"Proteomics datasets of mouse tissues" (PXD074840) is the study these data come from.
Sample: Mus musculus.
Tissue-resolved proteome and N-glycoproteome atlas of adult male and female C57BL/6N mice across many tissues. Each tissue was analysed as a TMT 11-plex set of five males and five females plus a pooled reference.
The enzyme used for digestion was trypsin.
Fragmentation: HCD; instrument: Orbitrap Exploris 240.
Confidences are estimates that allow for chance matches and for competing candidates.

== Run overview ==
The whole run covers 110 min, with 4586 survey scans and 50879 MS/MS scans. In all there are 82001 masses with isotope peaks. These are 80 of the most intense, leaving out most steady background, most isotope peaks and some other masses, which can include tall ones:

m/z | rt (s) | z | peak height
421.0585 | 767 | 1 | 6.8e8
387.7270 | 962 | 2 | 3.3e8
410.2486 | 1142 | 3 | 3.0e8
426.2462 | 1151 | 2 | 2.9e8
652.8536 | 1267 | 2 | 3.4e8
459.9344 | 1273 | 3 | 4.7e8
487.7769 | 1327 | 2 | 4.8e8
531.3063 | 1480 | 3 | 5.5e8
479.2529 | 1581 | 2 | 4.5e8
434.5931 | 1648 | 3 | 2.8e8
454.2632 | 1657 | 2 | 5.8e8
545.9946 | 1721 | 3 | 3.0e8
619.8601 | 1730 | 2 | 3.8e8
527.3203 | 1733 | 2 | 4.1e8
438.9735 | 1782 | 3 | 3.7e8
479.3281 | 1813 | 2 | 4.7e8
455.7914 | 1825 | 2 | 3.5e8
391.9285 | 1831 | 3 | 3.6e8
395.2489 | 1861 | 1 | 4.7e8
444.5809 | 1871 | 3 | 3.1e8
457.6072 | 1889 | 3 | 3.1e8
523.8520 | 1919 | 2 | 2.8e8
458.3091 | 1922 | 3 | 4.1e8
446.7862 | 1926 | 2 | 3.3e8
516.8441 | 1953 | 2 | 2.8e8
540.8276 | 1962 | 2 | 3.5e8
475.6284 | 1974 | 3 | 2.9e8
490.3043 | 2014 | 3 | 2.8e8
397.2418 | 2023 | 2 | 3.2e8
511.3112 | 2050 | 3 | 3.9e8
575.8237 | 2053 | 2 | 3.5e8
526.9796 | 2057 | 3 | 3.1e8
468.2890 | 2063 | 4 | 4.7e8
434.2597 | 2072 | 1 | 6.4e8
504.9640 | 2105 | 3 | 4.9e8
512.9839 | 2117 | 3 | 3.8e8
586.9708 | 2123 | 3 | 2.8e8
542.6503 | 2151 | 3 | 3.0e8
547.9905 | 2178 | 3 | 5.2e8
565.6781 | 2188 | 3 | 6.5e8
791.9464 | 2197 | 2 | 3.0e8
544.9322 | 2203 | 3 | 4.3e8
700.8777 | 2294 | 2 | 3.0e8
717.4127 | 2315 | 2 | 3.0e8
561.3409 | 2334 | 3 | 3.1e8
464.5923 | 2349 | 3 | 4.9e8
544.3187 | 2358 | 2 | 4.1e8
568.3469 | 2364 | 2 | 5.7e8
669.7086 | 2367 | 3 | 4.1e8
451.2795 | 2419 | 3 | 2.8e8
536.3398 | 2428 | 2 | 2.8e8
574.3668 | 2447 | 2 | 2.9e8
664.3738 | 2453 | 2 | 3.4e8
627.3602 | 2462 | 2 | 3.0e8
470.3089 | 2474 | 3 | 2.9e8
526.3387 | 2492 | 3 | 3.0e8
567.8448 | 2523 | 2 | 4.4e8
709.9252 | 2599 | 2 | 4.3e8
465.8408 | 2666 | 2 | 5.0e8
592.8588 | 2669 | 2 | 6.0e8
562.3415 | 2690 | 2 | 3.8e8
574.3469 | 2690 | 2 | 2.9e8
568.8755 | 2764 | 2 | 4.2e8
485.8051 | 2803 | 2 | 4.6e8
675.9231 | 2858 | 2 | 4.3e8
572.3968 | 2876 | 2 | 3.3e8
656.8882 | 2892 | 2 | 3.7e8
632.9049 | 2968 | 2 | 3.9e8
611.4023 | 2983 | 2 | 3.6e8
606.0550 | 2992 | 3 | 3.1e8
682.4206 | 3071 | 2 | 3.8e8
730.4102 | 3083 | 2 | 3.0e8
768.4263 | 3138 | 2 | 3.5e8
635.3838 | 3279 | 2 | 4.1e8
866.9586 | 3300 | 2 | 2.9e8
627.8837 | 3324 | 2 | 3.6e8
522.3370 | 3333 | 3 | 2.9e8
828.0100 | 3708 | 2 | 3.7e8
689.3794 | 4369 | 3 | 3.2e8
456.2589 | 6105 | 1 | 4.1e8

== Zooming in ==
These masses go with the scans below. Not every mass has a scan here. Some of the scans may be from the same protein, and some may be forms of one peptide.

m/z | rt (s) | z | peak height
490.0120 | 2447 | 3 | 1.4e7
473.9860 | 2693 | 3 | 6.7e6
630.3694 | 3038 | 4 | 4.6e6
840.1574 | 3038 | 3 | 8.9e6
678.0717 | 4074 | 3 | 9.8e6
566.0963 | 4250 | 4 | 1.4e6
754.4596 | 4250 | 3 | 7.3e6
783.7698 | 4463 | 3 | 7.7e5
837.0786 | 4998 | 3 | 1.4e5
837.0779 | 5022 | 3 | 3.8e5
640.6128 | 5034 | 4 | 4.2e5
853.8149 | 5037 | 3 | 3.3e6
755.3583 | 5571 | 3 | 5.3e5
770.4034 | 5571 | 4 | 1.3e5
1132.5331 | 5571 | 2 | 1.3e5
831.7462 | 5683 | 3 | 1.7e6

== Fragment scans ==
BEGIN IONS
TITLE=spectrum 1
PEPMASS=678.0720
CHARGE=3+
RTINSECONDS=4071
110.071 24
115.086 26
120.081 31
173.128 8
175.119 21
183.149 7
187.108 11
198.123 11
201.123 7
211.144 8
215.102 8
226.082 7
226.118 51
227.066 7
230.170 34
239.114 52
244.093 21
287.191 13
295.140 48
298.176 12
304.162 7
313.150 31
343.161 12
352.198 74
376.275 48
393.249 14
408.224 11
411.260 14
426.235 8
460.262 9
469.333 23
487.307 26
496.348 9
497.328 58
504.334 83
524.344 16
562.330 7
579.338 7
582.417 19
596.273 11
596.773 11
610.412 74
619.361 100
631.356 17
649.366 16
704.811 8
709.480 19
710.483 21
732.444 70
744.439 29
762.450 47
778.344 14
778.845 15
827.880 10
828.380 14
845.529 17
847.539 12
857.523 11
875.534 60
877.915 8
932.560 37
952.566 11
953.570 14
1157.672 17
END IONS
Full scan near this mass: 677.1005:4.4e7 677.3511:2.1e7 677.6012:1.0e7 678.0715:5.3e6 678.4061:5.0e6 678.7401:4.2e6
Matched peaks: y3 at 619.361 | y2 at 504.334 | b3 at 352.198 | y4 at 732.444 | b8 at 875.534 | b2 at 239.114 | internal PQ at 226.118 | internal PQS-H2O at 295.140 | y1 at 376.275 | b7 at 762.450 | y6 at 932.560 | cleaved tag at 230.170 | internal PQS at 313.150 | b7-H2O at 744.439 | y2-NH3 at 487.307 | Imm-H at 110.071 | internal DQ at 244.093 | y5 at 845.529 | b6-H2O at 631.356 | y8 at 1157.672 | b6 at 649.366 | internal PLSLL at 524.344 | internal LPLS at 411.260 | internal PLS at 298.176 | a8 at 847.539 | internal PQ-CO at 198.123 | b8-H2O at 857.523 | internal LP at 211.144 | internal LS-CO at 173.128 | internal LPQS at 426.235 | internal LS at 201.123 | y8++ at 579.338 | b5 at 562.330 | internal LP-CO at 183.149
Putative peptide: THLPLSLLPQSLLDQK(tmt)
Assignment confidence: confident
Protein: Sulfotransferase (Sult1a1, E9QNL5)

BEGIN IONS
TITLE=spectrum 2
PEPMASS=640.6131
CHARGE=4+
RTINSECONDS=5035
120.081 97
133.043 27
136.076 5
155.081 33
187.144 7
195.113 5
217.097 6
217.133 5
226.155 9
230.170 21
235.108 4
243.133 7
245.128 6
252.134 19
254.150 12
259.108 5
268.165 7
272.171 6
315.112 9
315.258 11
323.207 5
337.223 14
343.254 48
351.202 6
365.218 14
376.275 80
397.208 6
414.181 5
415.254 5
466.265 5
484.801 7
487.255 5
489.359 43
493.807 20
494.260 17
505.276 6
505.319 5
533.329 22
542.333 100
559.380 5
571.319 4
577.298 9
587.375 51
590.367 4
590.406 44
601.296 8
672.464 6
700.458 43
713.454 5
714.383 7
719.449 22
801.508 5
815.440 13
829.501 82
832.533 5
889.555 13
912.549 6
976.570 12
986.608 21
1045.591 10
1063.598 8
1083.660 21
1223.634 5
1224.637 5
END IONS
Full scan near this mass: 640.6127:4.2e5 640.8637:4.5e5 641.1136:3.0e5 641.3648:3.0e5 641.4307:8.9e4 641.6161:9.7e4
Matched peaks: y8++ at 542.333 | Imm-F at 120.081 | b5 at 829.501 | y1 at 376.275 | b3 at 587.375 | b1 at 343.254 | y3 at 590.406 | y2 at 489.359 | b4 at 700.458 | internal PG at 155.081 | Imm-C(cam) at 133.043 | y4 at 719.449 | y8-H2O++ at 533.329 | cleaved tag at 230.170 | y7 at 986.608 | y8 at 1083.660 | y7++ at 493.807 | internal PPG at 252.134 | internal PPGLE at 494.260 | internal PPGL at 365.218 | y6 at 889.555 | internal PGV at 254.150 | b6 at 976.570 | a1 at 315.258 | b7-H2O at 1045.591 | internal C(cam)PG at 315.112 | b7 at 1063.598 | internal PGL at 268.165 | internal LE at 243.133 | y7-H2O++ at 484.801 | internal FS-H2O at 217.097 | internal PF at 245.128 | a4 at 672.464 | internal PGVP at 351.202 | internal PGLE at 397.208 | internal PGVPPG at 505.276 | internal PP at 195.113 | internal PFLE at 487.255 | a5 at 801.508 | b8 isotope at 1224.637 | internal PF-CO at 217.133 | a3 at 559.380 | b8 at 1223.634 | internal C(cam)PGV at 414.181 | y5 at 832.533 | internal FS at 235.108
Putative peptide: (tmt)-IPFLEFSC(cam)PGVPPGLETLK(tmt)
Assignment confidence: confident
Protein: Sulfotransferase (Sult1a1, E9QNL5)

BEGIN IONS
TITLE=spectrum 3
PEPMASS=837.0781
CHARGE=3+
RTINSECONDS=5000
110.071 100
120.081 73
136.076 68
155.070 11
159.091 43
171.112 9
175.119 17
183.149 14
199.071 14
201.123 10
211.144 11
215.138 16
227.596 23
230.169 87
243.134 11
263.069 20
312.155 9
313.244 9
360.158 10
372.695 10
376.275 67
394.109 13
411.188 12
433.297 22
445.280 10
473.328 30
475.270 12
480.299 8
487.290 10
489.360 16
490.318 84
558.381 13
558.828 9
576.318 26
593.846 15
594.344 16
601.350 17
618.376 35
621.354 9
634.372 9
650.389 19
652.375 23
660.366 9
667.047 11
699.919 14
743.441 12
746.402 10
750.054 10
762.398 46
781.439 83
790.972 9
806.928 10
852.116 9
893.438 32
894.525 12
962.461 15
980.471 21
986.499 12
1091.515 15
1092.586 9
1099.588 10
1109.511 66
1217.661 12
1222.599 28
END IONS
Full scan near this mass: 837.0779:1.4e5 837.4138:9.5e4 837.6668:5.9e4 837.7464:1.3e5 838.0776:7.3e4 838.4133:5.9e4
Matched peaks: cleaved tag at 230.169 | y3 at 490.318 | y5 at 781.439 | Imm-Y at 136.076 | y1 at 376.275 | b8 at 1109.511 | b5 at 762.398 | Imm-W at 159.091 | y4 at 618.376 | b6 at 893.438 | b9 at 1222.599 | b4 at 576.318 | y2 at 433.297 | b7 at 980.471 | internal DM(ox) at 263.069 | y4-NH3 at 601.350 | internal EI-CO at 215.138 | b7-H2O at 962.461 | internal MDM(ox) at 394.109 | b3 at 475.270 | y6 at 894.525 | internal EI at 243.134 | internal IMD at 360.158 | y8-CH4SO at 1092.586
Putative peptide: (tmt)-SGTTWMSEIMDM(ox)IYQGGK(tmt)
Assignment confidence: possible
Lower-ranked matches: (tmt)-SGTTWMSEIM(ox)DMIYQGGK(tmt) [possible]
Protein: Sulfotransferase (Sult1a1, E9QNL5)

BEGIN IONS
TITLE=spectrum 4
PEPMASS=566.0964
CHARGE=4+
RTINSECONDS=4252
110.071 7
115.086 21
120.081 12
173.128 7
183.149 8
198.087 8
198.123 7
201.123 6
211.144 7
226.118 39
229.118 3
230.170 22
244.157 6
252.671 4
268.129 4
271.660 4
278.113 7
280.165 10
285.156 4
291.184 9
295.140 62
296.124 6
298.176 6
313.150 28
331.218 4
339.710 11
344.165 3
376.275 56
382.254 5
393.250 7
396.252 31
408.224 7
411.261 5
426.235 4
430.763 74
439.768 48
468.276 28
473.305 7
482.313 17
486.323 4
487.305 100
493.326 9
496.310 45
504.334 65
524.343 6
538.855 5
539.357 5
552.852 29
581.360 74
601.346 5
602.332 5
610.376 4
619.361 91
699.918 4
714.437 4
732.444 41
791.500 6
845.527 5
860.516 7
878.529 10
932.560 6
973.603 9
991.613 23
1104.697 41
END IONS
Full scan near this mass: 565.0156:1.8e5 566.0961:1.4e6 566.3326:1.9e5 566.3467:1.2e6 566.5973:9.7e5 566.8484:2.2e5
Relative to scan 1, this peptide measures about 229.16 Da heavier. Shared peaks include scan 1's y1, y2, y3, y4, y5 and y6. Shifted by that mass: that scan's b2 to 468.276, b3 to 581.360, b5 to 791.500, b6 to 878.529, b7 to 991.613.
Matched peaks: y2-NH3 at 487.305 | y3 at 619.361 | b6-H2O++ at 430.763 | b3 at 581.360 | y2 at 504.334 | internal PQS-H2O at 295.140 | y1 at 376.275 | b6++ at 439.768 | b7++ at 496.310 | b8 at 1104.697 | y4 at 732.444 | internal PQ at 226.118 | b5++ at 396.252 | b8++ at 552.852 | internal PQS at 313.150 | b2 at 468.276 | b7 at 991.613 | cleaved tag at 230.170 | b4++ at 339.710 | internal PLS-H2O at 280.165 | b6 at 878.529 | b3++ at 291.184 | b7-H2O at 973.603 | internal LP-CO at 183.149 | Imm-H at 110.071 | b6-H2O at 860.516 | internal LS-CO at 173.128 | internal PQ-CO at 198.123 | internal LP at 211.144 | internal LS at 201.123 | b5 at 791.500 | y2-NH3++ at 244.157 | y6 at 932.560 | internal PLS at 298.176 | internal PLSLL at 524.343 | internal LPLS at 411.261 | y3-NH3 at 602.332 | y3-H2O at 601.346 | y5 at 845.527 | b11-H2O++ at 699.918 | internal LPQS at 426.235 | y2-H2O at 486.323 | y2++ at 252.671 | y4-H2O at 714.437 | b1 at 331.218 | internal LD at 229.118
Putative peptide: (tmt)-THLPLSLLPQSLLDQK(tmt)
Assignment confidence: confident
Protein: Sulfotransferase (Sult1a1, E9QNL5)

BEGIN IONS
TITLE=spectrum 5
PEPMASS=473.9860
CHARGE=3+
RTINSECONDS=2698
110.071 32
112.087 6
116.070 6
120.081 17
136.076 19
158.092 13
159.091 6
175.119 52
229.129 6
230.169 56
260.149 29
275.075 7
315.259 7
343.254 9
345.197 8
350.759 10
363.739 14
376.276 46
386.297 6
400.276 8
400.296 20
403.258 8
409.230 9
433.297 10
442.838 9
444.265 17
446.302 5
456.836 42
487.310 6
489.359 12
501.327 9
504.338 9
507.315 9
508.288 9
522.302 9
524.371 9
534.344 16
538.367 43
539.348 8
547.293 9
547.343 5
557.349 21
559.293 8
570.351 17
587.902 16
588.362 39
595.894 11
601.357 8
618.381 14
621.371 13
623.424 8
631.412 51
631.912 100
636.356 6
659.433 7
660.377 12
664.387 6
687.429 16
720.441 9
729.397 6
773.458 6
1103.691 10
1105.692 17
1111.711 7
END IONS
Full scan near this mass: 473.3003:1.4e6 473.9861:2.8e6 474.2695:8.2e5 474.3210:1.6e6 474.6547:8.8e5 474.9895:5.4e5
Matched peaks: cleaved tag at 230.169 | y1 at 175.119 | b5++ at 538.367 | b4++ at 456.836 | b3++ at 400.296 | Imm-Y at 136.076 | b6++ at 587.902 | y1-NH3 at 158.092 | y5 at 621.371 | b2++ at 350.759 | b1 at 343.254 | y6 at 720.441 | y4 at 508.288 | y7++ at 539.348 | b7++ at 623.424 | a1 at 315.259 | y2-NH3 at 229.129 | Imm-R-NH3 at 112.087
Putative peptide: (tmt)-IK(tmt)VIYVAR
Assignment confidence: confident
Protein: Sulfotransferase (Sult1a1, E9QNL5)

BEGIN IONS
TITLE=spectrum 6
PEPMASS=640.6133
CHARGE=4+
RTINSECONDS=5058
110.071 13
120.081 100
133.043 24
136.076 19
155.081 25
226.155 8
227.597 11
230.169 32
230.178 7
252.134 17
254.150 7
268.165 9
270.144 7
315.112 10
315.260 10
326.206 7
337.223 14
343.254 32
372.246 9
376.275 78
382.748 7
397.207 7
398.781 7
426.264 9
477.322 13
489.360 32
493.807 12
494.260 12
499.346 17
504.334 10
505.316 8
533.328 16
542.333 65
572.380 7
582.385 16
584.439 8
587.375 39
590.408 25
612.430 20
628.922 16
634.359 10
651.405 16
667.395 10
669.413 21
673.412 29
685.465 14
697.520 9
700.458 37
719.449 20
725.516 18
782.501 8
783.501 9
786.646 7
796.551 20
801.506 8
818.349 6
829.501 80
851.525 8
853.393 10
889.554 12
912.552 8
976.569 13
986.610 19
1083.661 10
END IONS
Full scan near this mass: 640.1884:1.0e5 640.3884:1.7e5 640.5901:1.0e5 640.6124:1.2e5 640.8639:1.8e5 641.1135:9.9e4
Same precursor as scan 2 and at about the same time. Shared peaks include that scan's y2, y3, y4, y6, y7, y7++, y8 and y8++.
Matched peaks: Imm-F at 120.081 | b5 at 829.501 | y1 at 376.275 | y8++ at 542.333 | b3 at 587.375 | b4 at 700.458 | b1 at 343.254 | y2 at 489.360 | cleaved tag at 230.169 | internal PG at 155.081 | y3 at 590.408 | Imm-C(cam) at 133.043 | y4 at 719.449 | y7 at 986.610 | internal PPG at 252.134 | y8-H2O++ at 533.328 | b6 at 976.569 | y7++ at 493.807 | internal PPGLE at 494.260 | y6 at 889.554 | y8 at 1083.661 | a1 at 315.260 | internal C(cam)PG at 315.112 | internal PGL at 268.165 | a5 at 801.506 | internal PGV at 254.150 | internal PGLE at 397.207
Putative peptide: (tmt)-IPFLEFSC(cam)PGVPPGLETLK(tmt)
Assignment confidence: confident
Protein: Sulfotransferase (Sult1a1, E9QNL5)

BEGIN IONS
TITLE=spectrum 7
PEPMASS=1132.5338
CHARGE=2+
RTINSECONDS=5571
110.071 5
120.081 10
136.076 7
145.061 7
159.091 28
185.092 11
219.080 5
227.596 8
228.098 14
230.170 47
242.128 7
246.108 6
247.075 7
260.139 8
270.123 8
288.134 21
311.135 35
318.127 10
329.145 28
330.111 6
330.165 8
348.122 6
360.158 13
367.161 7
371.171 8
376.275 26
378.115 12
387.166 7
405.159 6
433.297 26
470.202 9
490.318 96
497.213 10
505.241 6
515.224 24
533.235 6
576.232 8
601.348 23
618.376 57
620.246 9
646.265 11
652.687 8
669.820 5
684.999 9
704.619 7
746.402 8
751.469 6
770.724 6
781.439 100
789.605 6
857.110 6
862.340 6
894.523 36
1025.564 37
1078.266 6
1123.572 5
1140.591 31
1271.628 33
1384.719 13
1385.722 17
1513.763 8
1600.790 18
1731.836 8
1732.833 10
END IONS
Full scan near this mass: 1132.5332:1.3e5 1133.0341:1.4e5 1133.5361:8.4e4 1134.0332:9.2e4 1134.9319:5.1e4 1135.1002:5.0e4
Matched peaks: y5 at 781.439 | y3 at 490.318 | y4 at 618.376 | cleaved tag at 230.170 | y7 at 1025.564 | y6 at 894.523 | y9 at 1271.628 | y8 at 1140.591 | b4-H2O at 329.145 | Imm-W at 159.091 | y2 at 433.297 | y1 at 376.275 | b5-H2O at 515.224 | y4-NH3 at 601.348 | internal TW at 288.134 | y12 at 1600.790 | y10 isotope at 1385.722 | b3-H2O at 228.098 | internal IMD at 360.158 | y10 at 1384.719 | internal MDM at 378.115 | b6-H2O at 646.265 | internal WM at 318.127 | y13 isotope at 1732.833 | internal TW-CO at 260.139 | internal TW-H2O at 270.123 | internal SEI at 330.165 | y11 at 1513.763 | y13 at 1731.836 | b2 at 145.061 | Imm-Y at 136.076 | internal MD at 247.075 | a5 at 505.241 | b5 at 533.235 | internal MSE at 348.122 | internal MSE-H2O at 330.111 | b3 at 246.108 | b8-H2O at 862.340 | internal WMS at 405.159 | y8-NH3 at 1123.572 | internal MS at 219.080
Putative peptide: SGTTWMSEIMDMIYQGGK(tmt)
Assignment confidence: confident
Protein: Sulfotransferase (Sult1a1, E9QNL5)

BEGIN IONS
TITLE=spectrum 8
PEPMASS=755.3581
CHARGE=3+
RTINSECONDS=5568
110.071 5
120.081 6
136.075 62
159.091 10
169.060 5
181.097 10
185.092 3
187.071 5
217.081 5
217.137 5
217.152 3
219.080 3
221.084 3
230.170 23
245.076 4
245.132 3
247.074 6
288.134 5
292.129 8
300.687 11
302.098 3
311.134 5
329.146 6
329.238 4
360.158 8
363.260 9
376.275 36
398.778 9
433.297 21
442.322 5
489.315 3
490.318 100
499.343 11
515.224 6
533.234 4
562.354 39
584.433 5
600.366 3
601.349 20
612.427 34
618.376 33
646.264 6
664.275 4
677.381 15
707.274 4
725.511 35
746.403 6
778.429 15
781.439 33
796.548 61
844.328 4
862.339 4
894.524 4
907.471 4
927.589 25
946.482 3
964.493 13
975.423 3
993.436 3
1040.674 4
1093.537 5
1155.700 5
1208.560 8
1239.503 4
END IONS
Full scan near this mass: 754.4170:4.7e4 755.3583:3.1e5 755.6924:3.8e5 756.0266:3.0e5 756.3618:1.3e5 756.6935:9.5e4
Same neutral mass as scan 7, in a different charge state and at about the same time. The peaks in common include that scan's b5, y1, y2, y3, y4, y5 and y6.
Matched peaks: y3 at 490.318 | Imm-Y at 136.075 | y1 at 376.275 | y4 at 618.376 | y5 at 781.439 | cleaved tag at 230.170 | y2 at 433.297 | y4-NH3 at 601.349 | Imm-W at 159.091 | internal IMD at 360.158 | internal YQ at 292.129 | internal MD at 247.074 | b4-H2O at 329.146 | b5-H2O at 515.224 | b6-H2O at 646.264 | internal SE at 217.081 | internal IM-CO at 217.137 | internal TW at 288.134 | b11 at 1239.503 | b8-H2O at 862.339 | b6 at 664.275 | y6 at 894.524 | b5 at 533.234 | internal IM at 245.132 | b9-H2O at 975.423 | b9 at 993.436 | y2++ at 217.152 | y4-H2O at 600.366 | internal MS at 219.080
Putative peptide: SGTTWMSEIMDMIYQGGK(tmt)
Assignment confidence: confident
Protein: Sulfotransferase (Sult1a1, E9QNL5)

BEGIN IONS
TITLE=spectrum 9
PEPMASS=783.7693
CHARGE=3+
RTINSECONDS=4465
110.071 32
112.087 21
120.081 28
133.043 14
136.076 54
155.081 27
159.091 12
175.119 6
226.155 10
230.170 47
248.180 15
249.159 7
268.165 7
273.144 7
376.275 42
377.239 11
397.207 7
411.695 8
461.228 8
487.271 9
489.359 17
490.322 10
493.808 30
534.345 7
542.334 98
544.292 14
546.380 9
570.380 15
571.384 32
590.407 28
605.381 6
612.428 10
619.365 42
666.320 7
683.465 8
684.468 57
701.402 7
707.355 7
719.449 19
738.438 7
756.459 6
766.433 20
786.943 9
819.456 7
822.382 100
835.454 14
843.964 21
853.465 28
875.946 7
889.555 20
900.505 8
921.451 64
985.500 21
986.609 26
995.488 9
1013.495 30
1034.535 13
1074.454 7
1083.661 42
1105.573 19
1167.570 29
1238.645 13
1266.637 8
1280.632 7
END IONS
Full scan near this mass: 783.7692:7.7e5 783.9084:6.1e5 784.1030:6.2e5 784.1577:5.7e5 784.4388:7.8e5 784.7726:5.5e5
Compared with scan 2, the neutral mass is about 210.14 Da lighter. Recurring here: scan 2's y2, y3, y4, y6, y7, y7++, y8 and y8++. Shifted by that mass: that scan's b3 to 377.239 (b1 here), b4 to 490.322 (b2 here), b5 to 619.365 (b3 here), b6 to 766.433 (b4 here), b7 to 853.465 (b5 here).
Matched peaks: y8++ at 542.334 | cleaved tag at 230.170 | y8 at 1083.661 | y1 at 376.275 | b3 at 619.365 | y7++ at 493.808 | b6 at 1013.495 | b8 at 1167.570 | y3 at 590.407 | Imm-F at 120.081 | b5 at 853.465 | internal PG at 155.081 | y7 at 986.609 | a6 at 985.500 | y6 at 889.555 | b4 at 766.433 | y4 at 719.449 | y2 at 489.359 | b5-H2O at 835.454 | Imm-C(cam) at 133.043 | a9 at 1238.645 | b1 at 377.239 | b2 at 490.322 | b6-H2O at 995.488 | b9 at 1266.637 | internal PGLE at 397.207 | a4 at 738.438 | internal PGL at 268.165
Putative peptide: (tmt)-FLEFSC(cam)PGVPPGLETLK(tmt)
Assignment confidence: confident
Protein: Sulfotransferase (Sult1a1, E9QNL5)

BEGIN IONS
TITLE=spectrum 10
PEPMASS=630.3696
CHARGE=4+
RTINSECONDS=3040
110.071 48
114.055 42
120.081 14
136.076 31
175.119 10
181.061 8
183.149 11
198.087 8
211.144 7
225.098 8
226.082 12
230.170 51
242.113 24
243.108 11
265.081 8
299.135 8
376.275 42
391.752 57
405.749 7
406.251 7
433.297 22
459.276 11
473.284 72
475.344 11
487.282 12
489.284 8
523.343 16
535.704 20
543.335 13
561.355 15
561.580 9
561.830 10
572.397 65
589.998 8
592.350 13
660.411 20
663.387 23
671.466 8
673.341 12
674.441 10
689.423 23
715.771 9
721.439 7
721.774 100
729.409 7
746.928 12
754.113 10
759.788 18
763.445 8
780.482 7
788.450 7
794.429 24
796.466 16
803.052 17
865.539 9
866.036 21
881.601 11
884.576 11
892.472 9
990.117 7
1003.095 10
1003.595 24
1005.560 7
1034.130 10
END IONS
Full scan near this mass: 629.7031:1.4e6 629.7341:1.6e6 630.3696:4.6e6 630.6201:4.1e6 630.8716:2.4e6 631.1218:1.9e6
Matched peaks: y15+++ at 721.774 | y3 at 572.397 | cleaved tag at 230.170 | b1 at 114.055 | y1 at 376.275 | b2 at 242.113 | y14+++ at 689.423 | y10+++ at 535.704 | y13+++ at 660.411 | y16+++ at 759.788 | y10++ at 803.052 | y6 at 881.601 | y2 at 475.344 | y4 at 671.466 | internal NPS at 299.135 | y13++ at 990.117
Putative peptide: (ac)-AQNPSNMEPLRK(tmt)PLVPVK(tmt)
Assignment confidence: confident
Protein: Sulfotransferase (Sult1a1, E9QNL5)

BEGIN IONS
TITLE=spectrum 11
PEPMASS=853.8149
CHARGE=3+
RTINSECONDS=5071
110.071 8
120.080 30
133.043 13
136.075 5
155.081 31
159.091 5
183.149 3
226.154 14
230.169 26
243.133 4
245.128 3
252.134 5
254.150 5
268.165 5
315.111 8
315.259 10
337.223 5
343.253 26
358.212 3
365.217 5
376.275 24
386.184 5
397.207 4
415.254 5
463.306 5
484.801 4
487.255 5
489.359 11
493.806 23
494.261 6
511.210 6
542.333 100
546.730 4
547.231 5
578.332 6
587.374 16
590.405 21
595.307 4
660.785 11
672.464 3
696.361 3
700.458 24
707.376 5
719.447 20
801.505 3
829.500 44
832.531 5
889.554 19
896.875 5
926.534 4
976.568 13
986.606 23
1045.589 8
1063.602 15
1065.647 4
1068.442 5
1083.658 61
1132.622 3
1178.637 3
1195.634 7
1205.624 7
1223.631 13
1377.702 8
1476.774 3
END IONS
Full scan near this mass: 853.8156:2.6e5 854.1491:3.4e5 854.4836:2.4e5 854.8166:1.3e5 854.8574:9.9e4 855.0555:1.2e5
The same neutral mass as scan 2, in a different charge state. Shared peaks include scan 2's y3, y4, y5, y6, y7, y7++, y8 and y8++.
Matched peaks: y8++ at 542.333 | y8 at 1083.658 | b5 at 829.500 | internal PG at 155.081 | Imm-F at 120.080 | cleaved tag at 230.169 | b1 at 343.253 | b4 at 700.458 | y1 at 376.275 | y7++ at 493.806 | y7 at 986.606 | y3 at 590.405 | y4 at 719.447 | y6 at 889.554 | b3 at 587.374 | b7 at 1063.602 | b6 at 976.568 | Imm-C(cam) at 133.043 | b8 at 1223.631 | y2 at 489.359 | a1 at 315.259 | b7-H2O at 1045.589 | internal C(cam)PG at 315.111 | b10 at 1377.702 | a8 at 1195.634 | b8-H2O at 1205.624 | internal PPGLE at 494.261 | internal PGV at 254.150 | y17+++ at 707.376 | internal PPGL at 365.217 | internal PFLE at 487.255 | y5 at 832.531 | internal PPG at 252.134 | internal PGL at 268.165 | y8-H2O at 1065.647 | internal PGLE at 397.207 | internal LE at 243.133 | y7-H2O++ at 484.801 | internal PPGLET at 595.307 | a4 at 672.464 | a5 at 801.505 | b11 at 1476.774 | internal PFL at 358.212 | internal PF at 245.128
Putative peptide: (tmt)-IPFLEFSC(cam)PGVPPGLETLK(tmt)
Assignment confidence: confident
Protein: Sulfotransferase (Sult1a1, E9QNL5)

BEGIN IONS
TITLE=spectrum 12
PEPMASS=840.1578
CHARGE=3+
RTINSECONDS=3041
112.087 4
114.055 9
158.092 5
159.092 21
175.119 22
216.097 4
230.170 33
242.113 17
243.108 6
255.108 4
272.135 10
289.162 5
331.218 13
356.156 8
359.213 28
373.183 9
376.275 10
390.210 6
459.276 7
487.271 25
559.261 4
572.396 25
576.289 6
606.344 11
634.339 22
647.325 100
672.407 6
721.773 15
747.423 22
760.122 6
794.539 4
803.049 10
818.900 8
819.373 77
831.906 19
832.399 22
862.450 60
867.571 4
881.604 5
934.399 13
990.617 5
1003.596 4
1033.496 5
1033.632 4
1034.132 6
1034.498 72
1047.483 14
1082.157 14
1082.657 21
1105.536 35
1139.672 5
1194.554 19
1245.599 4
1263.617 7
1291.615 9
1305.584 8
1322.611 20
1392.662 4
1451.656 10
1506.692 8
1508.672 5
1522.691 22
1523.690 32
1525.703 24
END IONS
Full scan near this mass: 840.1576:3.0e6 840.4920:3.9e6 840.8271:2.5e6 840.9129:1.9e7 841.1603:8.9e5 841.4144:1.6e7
The same neutral mass as scan 10, at another charge and at about the same time. The peaks in common include that scan's b1, b2, y1, y3, y6, y10++ and y15+++.
Matched peaks: cleaved tag at 230.170 | y3 at 572.396 | y15++ isotope at 1082.657 | b2 at 242.113 | y15+++ at 721.773 | y15++ at 1082.157 | y10++ at 803.049 | y1 at 376.275 | b1 at 114.055 | b3 at 356.156 | y14++ isotope at 1034.132 | y6 at 881.604 | y10-NH3++ at 794.539 | y14++ at 1033.632 | Imm-R-NH3 at 112.087 | y11++ at 867.571
Putative peptide: (ac)-AQNPSNMEPLRK(tmt)PLVPVK(tmt)
Assignment confidence: probable
Protein: Sulfotransferase (Sult1a1, E9QNL5)
Probably co-isolated: (tmt)-EQFLDGDAWTNR (2+, m/z 840.91): y1 at 175.119 | y2 at 289.162 | y3 at 390.210 | b2 at 487.271 | y4 at 576.289 | b3 at 634.339 | y5 at 647.325 | b4 at 747.423 | y7 at 819.373 | b5 at 862.450 | y8 at 934.399 | b7 at 1034.498 | y9 at 1047.483 | b8 at 1105.536 | y10 at 1194.554 | b9 at 1291.615 | y11 at 1322.611 | b10 at 1392.662

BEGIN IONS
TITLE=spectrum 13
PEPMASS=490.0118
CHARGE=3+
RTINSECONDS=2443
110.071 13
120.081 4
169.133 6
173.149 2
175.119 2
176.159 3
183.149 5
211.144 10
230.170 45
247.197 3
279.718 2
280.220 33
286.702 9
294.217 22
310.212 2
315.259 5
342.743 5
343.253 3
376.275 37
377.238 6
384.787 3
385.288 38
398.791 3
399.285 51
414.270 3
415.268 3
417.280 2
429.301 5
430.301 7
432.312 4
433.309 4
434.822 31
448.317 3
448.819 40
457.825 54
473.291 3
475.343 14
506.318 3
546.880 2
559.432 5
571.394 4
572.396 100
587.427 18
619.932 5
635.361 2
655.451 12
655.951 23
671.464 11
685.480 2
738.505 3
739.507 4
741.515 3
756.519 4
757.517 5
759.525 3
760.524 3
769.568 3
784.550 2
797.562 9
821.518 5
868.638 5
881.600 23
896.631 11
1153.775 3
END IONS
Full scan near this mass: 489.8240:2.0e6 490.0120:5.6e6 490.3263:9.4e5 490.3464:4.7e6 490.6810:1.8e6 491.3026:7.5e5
Compared with scan 10, this peptide measures about 1050.44 Da lighter. Shared peaks include scan 10's y1, y2, y3, y4 and y6.
Matched peaks: y3 at 572.396 | b3++ at 399.285 | cleaved tag at 230.170 | b4++ at 448.819 | y1 at 376.275 | y6 at 881.600 | b1++ at 294.217 | b1 at 587.427 | y2 at 475.343 | y4 at 671.464 | b4 at 896.631 | internal PL at 211.144 | y3++ at 286.702 | b3 at 797.562 | a1 at 559.432 | internal PL-CO at 183.149 | b2++ at 342.743 | a4 at 868.638 | a3 at 769.568 | b6++ at 546.880 | internal PLV at 310.212 | y5 at 784.550
Putative peptide: (tmt)-K(tmt)PLVPVK(tmt)
Assignment confidence: confident
Protein: Sulfotransferase (Sult1a1, E9QNL5)

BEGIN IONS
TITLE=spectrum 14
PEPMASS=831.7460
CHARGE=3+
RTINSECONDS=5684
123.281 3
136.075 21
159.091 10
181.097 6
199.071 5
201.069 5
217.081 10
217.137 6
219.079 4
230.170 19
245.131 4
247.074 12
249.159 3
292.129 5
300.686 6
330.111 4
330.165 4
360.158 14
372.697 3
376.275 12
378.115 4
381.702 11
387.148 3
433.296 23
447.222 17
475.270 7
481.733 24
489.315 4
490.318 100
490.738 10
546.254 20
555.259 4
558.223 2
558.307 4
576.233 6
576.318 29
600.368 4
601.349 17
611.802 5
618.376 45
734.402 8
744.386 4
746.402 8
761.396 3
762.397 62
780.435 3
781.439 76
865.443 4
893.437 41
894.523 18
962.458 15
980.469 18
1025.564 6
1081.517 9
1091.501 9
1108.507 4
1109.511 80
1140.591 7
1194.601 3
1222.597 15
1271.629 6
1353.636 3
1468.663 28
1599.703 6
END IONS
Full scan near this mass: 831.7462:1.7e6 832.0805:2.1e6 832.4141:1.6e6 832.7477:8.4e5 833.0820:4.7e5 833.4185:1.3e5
Against scan 7, the neutral mass is about 229.16 Da heavier. Shared peaks include that scan's y2, y3, y4, y5, y6, y7, y8 and y9. Moved by the same mass: scan 7's b3 to 475.270, b5 to 762.397.
Matched peaks: y3 at 490.318 | b8 at 1109.511 | y5 at 781.439 | b5 at 762.397 | y4 at 618.376 | b6 at 893.437 | b4 at 576.318 | b11 at 1468.663 | y2 at 433.296 | Imm-Y at 136.075 | cleaved tag at 230.170 | b7 at 980.469 | y6 at 894.523 | y4-NH3 at 601.349 | b9 at 1222.597 | b7-H2O at 962.458 | internal IMD at 360.158 | internal MD at 247.074 | y1 at 376.275 | Imm-W at 159.091 | internal SE at 217.081 | b8-H2O at 1091.501 | a8 at 1081.517 | a5 at 734.402 | b3 at 475.270 | y8 at 1140.591 | internal IM-CO at 217.137 | b12 at 1599.703 | y7 at 1025.564 | y9 at 1271.629 | internal YQ at 292.129 | internal MS-H2O at 201.069 | internal SE-H2O at 199.071 | internal MDM at 378.115 | internal SEI at 330.165 | internal MS at 219.079 | internal IM at 245.131 | b4-H2O at 558.307 | y4-H2O at 600.368 | a6 at 865.443 | b5-H2O at 744.386 | b10 at 1353.636 | a9 at 1194.601
Putative peptide: (tmt)-SGTTWMSEIMDMIYQGGK(tmt)
Assignment confidence: confident
Protein: Sulfotransferase (Sult1a1, E9QNL5)

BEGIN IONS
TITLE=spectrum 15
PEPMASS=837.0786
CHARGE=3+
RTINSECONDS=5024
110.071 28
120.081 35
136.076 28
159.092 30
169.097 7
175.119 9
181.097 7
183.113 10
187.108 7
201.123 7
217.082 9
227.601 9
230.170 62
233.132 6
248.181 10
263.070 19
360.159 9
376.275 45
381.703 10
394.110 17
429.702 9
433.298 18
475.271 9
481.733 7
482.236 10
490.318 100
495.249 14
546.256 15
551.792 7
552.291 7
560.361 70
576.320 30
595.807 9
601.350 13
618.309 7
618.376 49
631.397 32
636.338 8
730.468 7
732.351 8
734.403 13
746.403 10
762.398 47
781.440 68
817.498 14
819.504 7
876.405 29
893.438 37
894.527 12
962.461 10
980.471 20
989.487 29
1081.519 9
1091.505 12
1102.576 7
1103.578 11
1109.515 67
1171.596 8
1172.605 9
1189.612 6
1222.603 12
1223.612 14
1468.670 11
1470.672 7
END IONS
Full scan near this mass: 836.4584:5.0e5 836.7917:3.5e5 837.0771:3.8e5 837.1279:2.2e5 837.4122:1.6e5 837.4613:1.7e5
Against scan 14, this peptide measures about 16.00 Da heavier. Shared peaks include scan 14's b9, b11, y1, y2, y3, y4, y5 and y6.
Matched peaks: y3 at 490.318 | y5 at 781.440 | b8 at 1109.515 | cleaved tag at 230.170 | y4 at 618.376 | b5 at 762.398 | y1 at 376.275 | b6 at 893.438 | b4 at 576.320 | Imm-W at 159.092 | Imm-Y at 136.076 | b7 at 980.471 | internal DM(ox) at 263.070 | y2 at 433.298 | internal MDM(ox) at 394.110 | b9 isotope at 1223.612 | a5 at 734.403 | y4-NH3 at 601.350 | b8-H2O at 1091.505 | y6 at 894.527 | b9 at 1222.603 | b11 at 1468.670 | b7-H2O at 962.461 | internal IMD at 360.159 | b3 at 475.271 | a8 at 1081.519 | internal SE at 217.082
Putative peptide: (tmt)-SGTTWMSEIMDM(ox)IYQGGK(tmt)
Assignment confidence: probable
Lower-ranked matches: (tmt)-SGTTWMSEIM(ox)DMIYQGGK(tmt) [unlikely]
Protein: Sulfotransferase (Sult1a1, E9QNL5)
Probably co-isolated: (tmt)-DSWNSGIISVMSALSVAPSK(tmt) (3+, m/z 836.46): y3 at 560.361 | b3 at 618.309 | y4 at 631.397 | y5 at 730.468 | b4 at 732.351 | y6 at 817.498 | b6 at 876.405 | b7 at 989.487 | b8 at 1102.576 | b9 at 1189.612

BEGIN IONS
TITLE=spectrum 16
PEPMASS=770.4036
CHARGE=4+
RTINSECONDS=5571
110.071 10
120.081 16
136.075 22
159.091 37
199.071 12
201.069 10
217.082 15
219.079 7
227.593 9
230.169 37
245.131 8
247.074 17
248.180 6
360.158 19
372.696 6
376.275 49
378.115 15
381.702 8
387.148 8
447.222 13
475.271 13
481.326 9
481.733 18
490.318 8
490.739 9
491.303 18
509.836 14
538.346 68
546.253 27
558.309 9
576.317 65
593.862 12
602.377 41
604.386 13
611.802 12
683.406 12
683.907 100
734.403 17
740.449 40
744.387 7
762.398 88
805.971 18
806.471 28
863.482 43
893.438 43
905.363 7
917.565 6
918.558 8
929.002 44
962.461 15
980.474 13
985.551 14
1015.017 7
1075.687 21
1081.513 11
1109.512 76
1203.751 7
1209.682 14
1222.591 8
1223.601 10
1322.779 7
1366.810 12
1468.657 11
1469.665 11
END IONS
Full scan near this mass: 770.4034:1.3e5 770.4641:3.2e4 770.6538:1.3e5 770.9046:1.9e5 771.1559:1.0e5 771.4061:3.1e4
Against scan 14, the neutral mass is about 585.37 Da heavier. Recurring here: scan 14's b4, b5, b6, b7, b8, b9, b11 and y1. Shifted by that mass: scan 14's y3 to 1075.687 (y6 here), y4 to 1203.751 (y7 here), y5 to 1366.810 (y8 here).
Matched peaks: y8++ at 683.907 | b5 at 762.398 | b8 at 1109.512 | y6++ at 538.346 | b4 at 576.317 | y1 at 376.275 | y12++ at 929.002 | b6 at 893.438 | y11++ at 863.482 | y7++ at 602.377 | y9++ at 740.449 | Imm-W at 159.091 | cleaved tag at 230.169 | y10++ isotope at 806.471 | Imm-Y at 136.075 | y6 at 1075.687 | internal IMD at 360.158 | y2 at 491.303 | y10++ at 805.971 | a5 at 734.403 | internal MD at 247.074 | internal SE at 217.082 | internal MDM at 378.115 | b7-H2O at 962.461 | y13++ at 985.551 | y5++ at 509.836 | b7 at 980.474 | b3 at 475.271 | y3 at 604.386 | y7-NH3++ at 593.862 | y8 at 1366.810 | internal SE-H2O at 199.071 | b11 isotope at 1469.665 | b11 at 1468.657 | a8 at 1081.513 | b9 isotope at 1223.601 | internal MS-H2O at 201.069 | b4-H2O at 558.309 | y4++ at 481.326 | b9 at 1222.591 | internal IM at 245.131 | internal MS at 219.079 | y7 at 1203.751 | b5-H2O at 744.387
Putative peptide: (tmt)-SGTTWMSEIMDMIYQGGK(tmt)LDK(tmt)
Assignment confidence: confident
Protein: Sulfotransferase (Sult1a1, E9QNL5)

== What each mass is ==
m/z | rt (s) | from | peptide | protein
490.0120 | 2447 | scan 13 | (tmt)-K(tmt)PLVPVK(tmt) | Sult1a1
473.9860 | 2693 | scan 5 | (tmt)-IK(tmt)VIYVAR | Sult1a1
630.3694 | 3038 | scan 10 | (ac)-AQNPSNMEPLRK(tmt)PLVPVK(tmt) | Sult1a1
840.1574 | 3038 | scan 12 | (ac)-AQNPSNMEPLRK(tmt)PLVPVK(tmt) | Sult1a1
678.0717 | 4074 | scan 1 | THLPLSLLPQSLLDQK(tmt) | Sult1a1
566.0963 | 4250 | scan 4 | (tmt)-THLPLSLLPQSLLDQK(tmt) | Sult1a1
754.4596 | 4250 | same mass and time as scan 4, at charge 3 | (tmt)-THLPLSLLPQSLLDQK(tmt) | Sult1a1
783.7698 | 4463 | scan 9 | (tmt)-FLEFSC(cam)PGVPPGLETLK(tmt) | Sult1a1
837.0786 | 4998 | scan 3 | (tmt)-SGTTWMSEIMDM(ox)IYQGGK(tmt) (site uncertain) | Sult1a1
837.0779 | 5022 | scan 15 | (tmt)-SGTTWMSEIMDM(ox)IYQGGK(tmt) (site uncertain) | Sult1a1
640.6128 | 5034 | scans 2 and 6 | (tmt)-IPFLEFSC(cam)PGVPPGLETLK(tmt) | Sult1a1
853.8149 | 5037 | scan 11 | (tmt)-IPFLEFSC(cam)PGVPPGLETLK(tmt) | Sult1a1
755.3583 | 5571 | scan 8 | SGTTWMSEIMDMIYQGGK(tmt) | Sult1a1
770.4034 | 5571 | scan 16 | (tmt)-SGTTWMSEIMDMIYQGGK(tmt)LDK(tmt) | Sult1a1
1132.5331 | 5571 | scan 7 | SGTTWMSEIMDMIYQGGK(tmt) | Sult1a1
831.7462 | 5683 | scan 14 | (tmt)-SGTTWMSEIMDMIYQGGK(tmt) | Sult1a1

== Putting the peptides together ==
- Scans 1, 2, 3, 4, 5, 6, 7, 8, 9, 10, 11, 12, 13, 14, 15 and 16: 8 peptides of Sulfotransferase (Sult1a1, E9QNL5). These scans cover residues 2-19, 52-72, 82-100 and 110-133 of its 298 residues.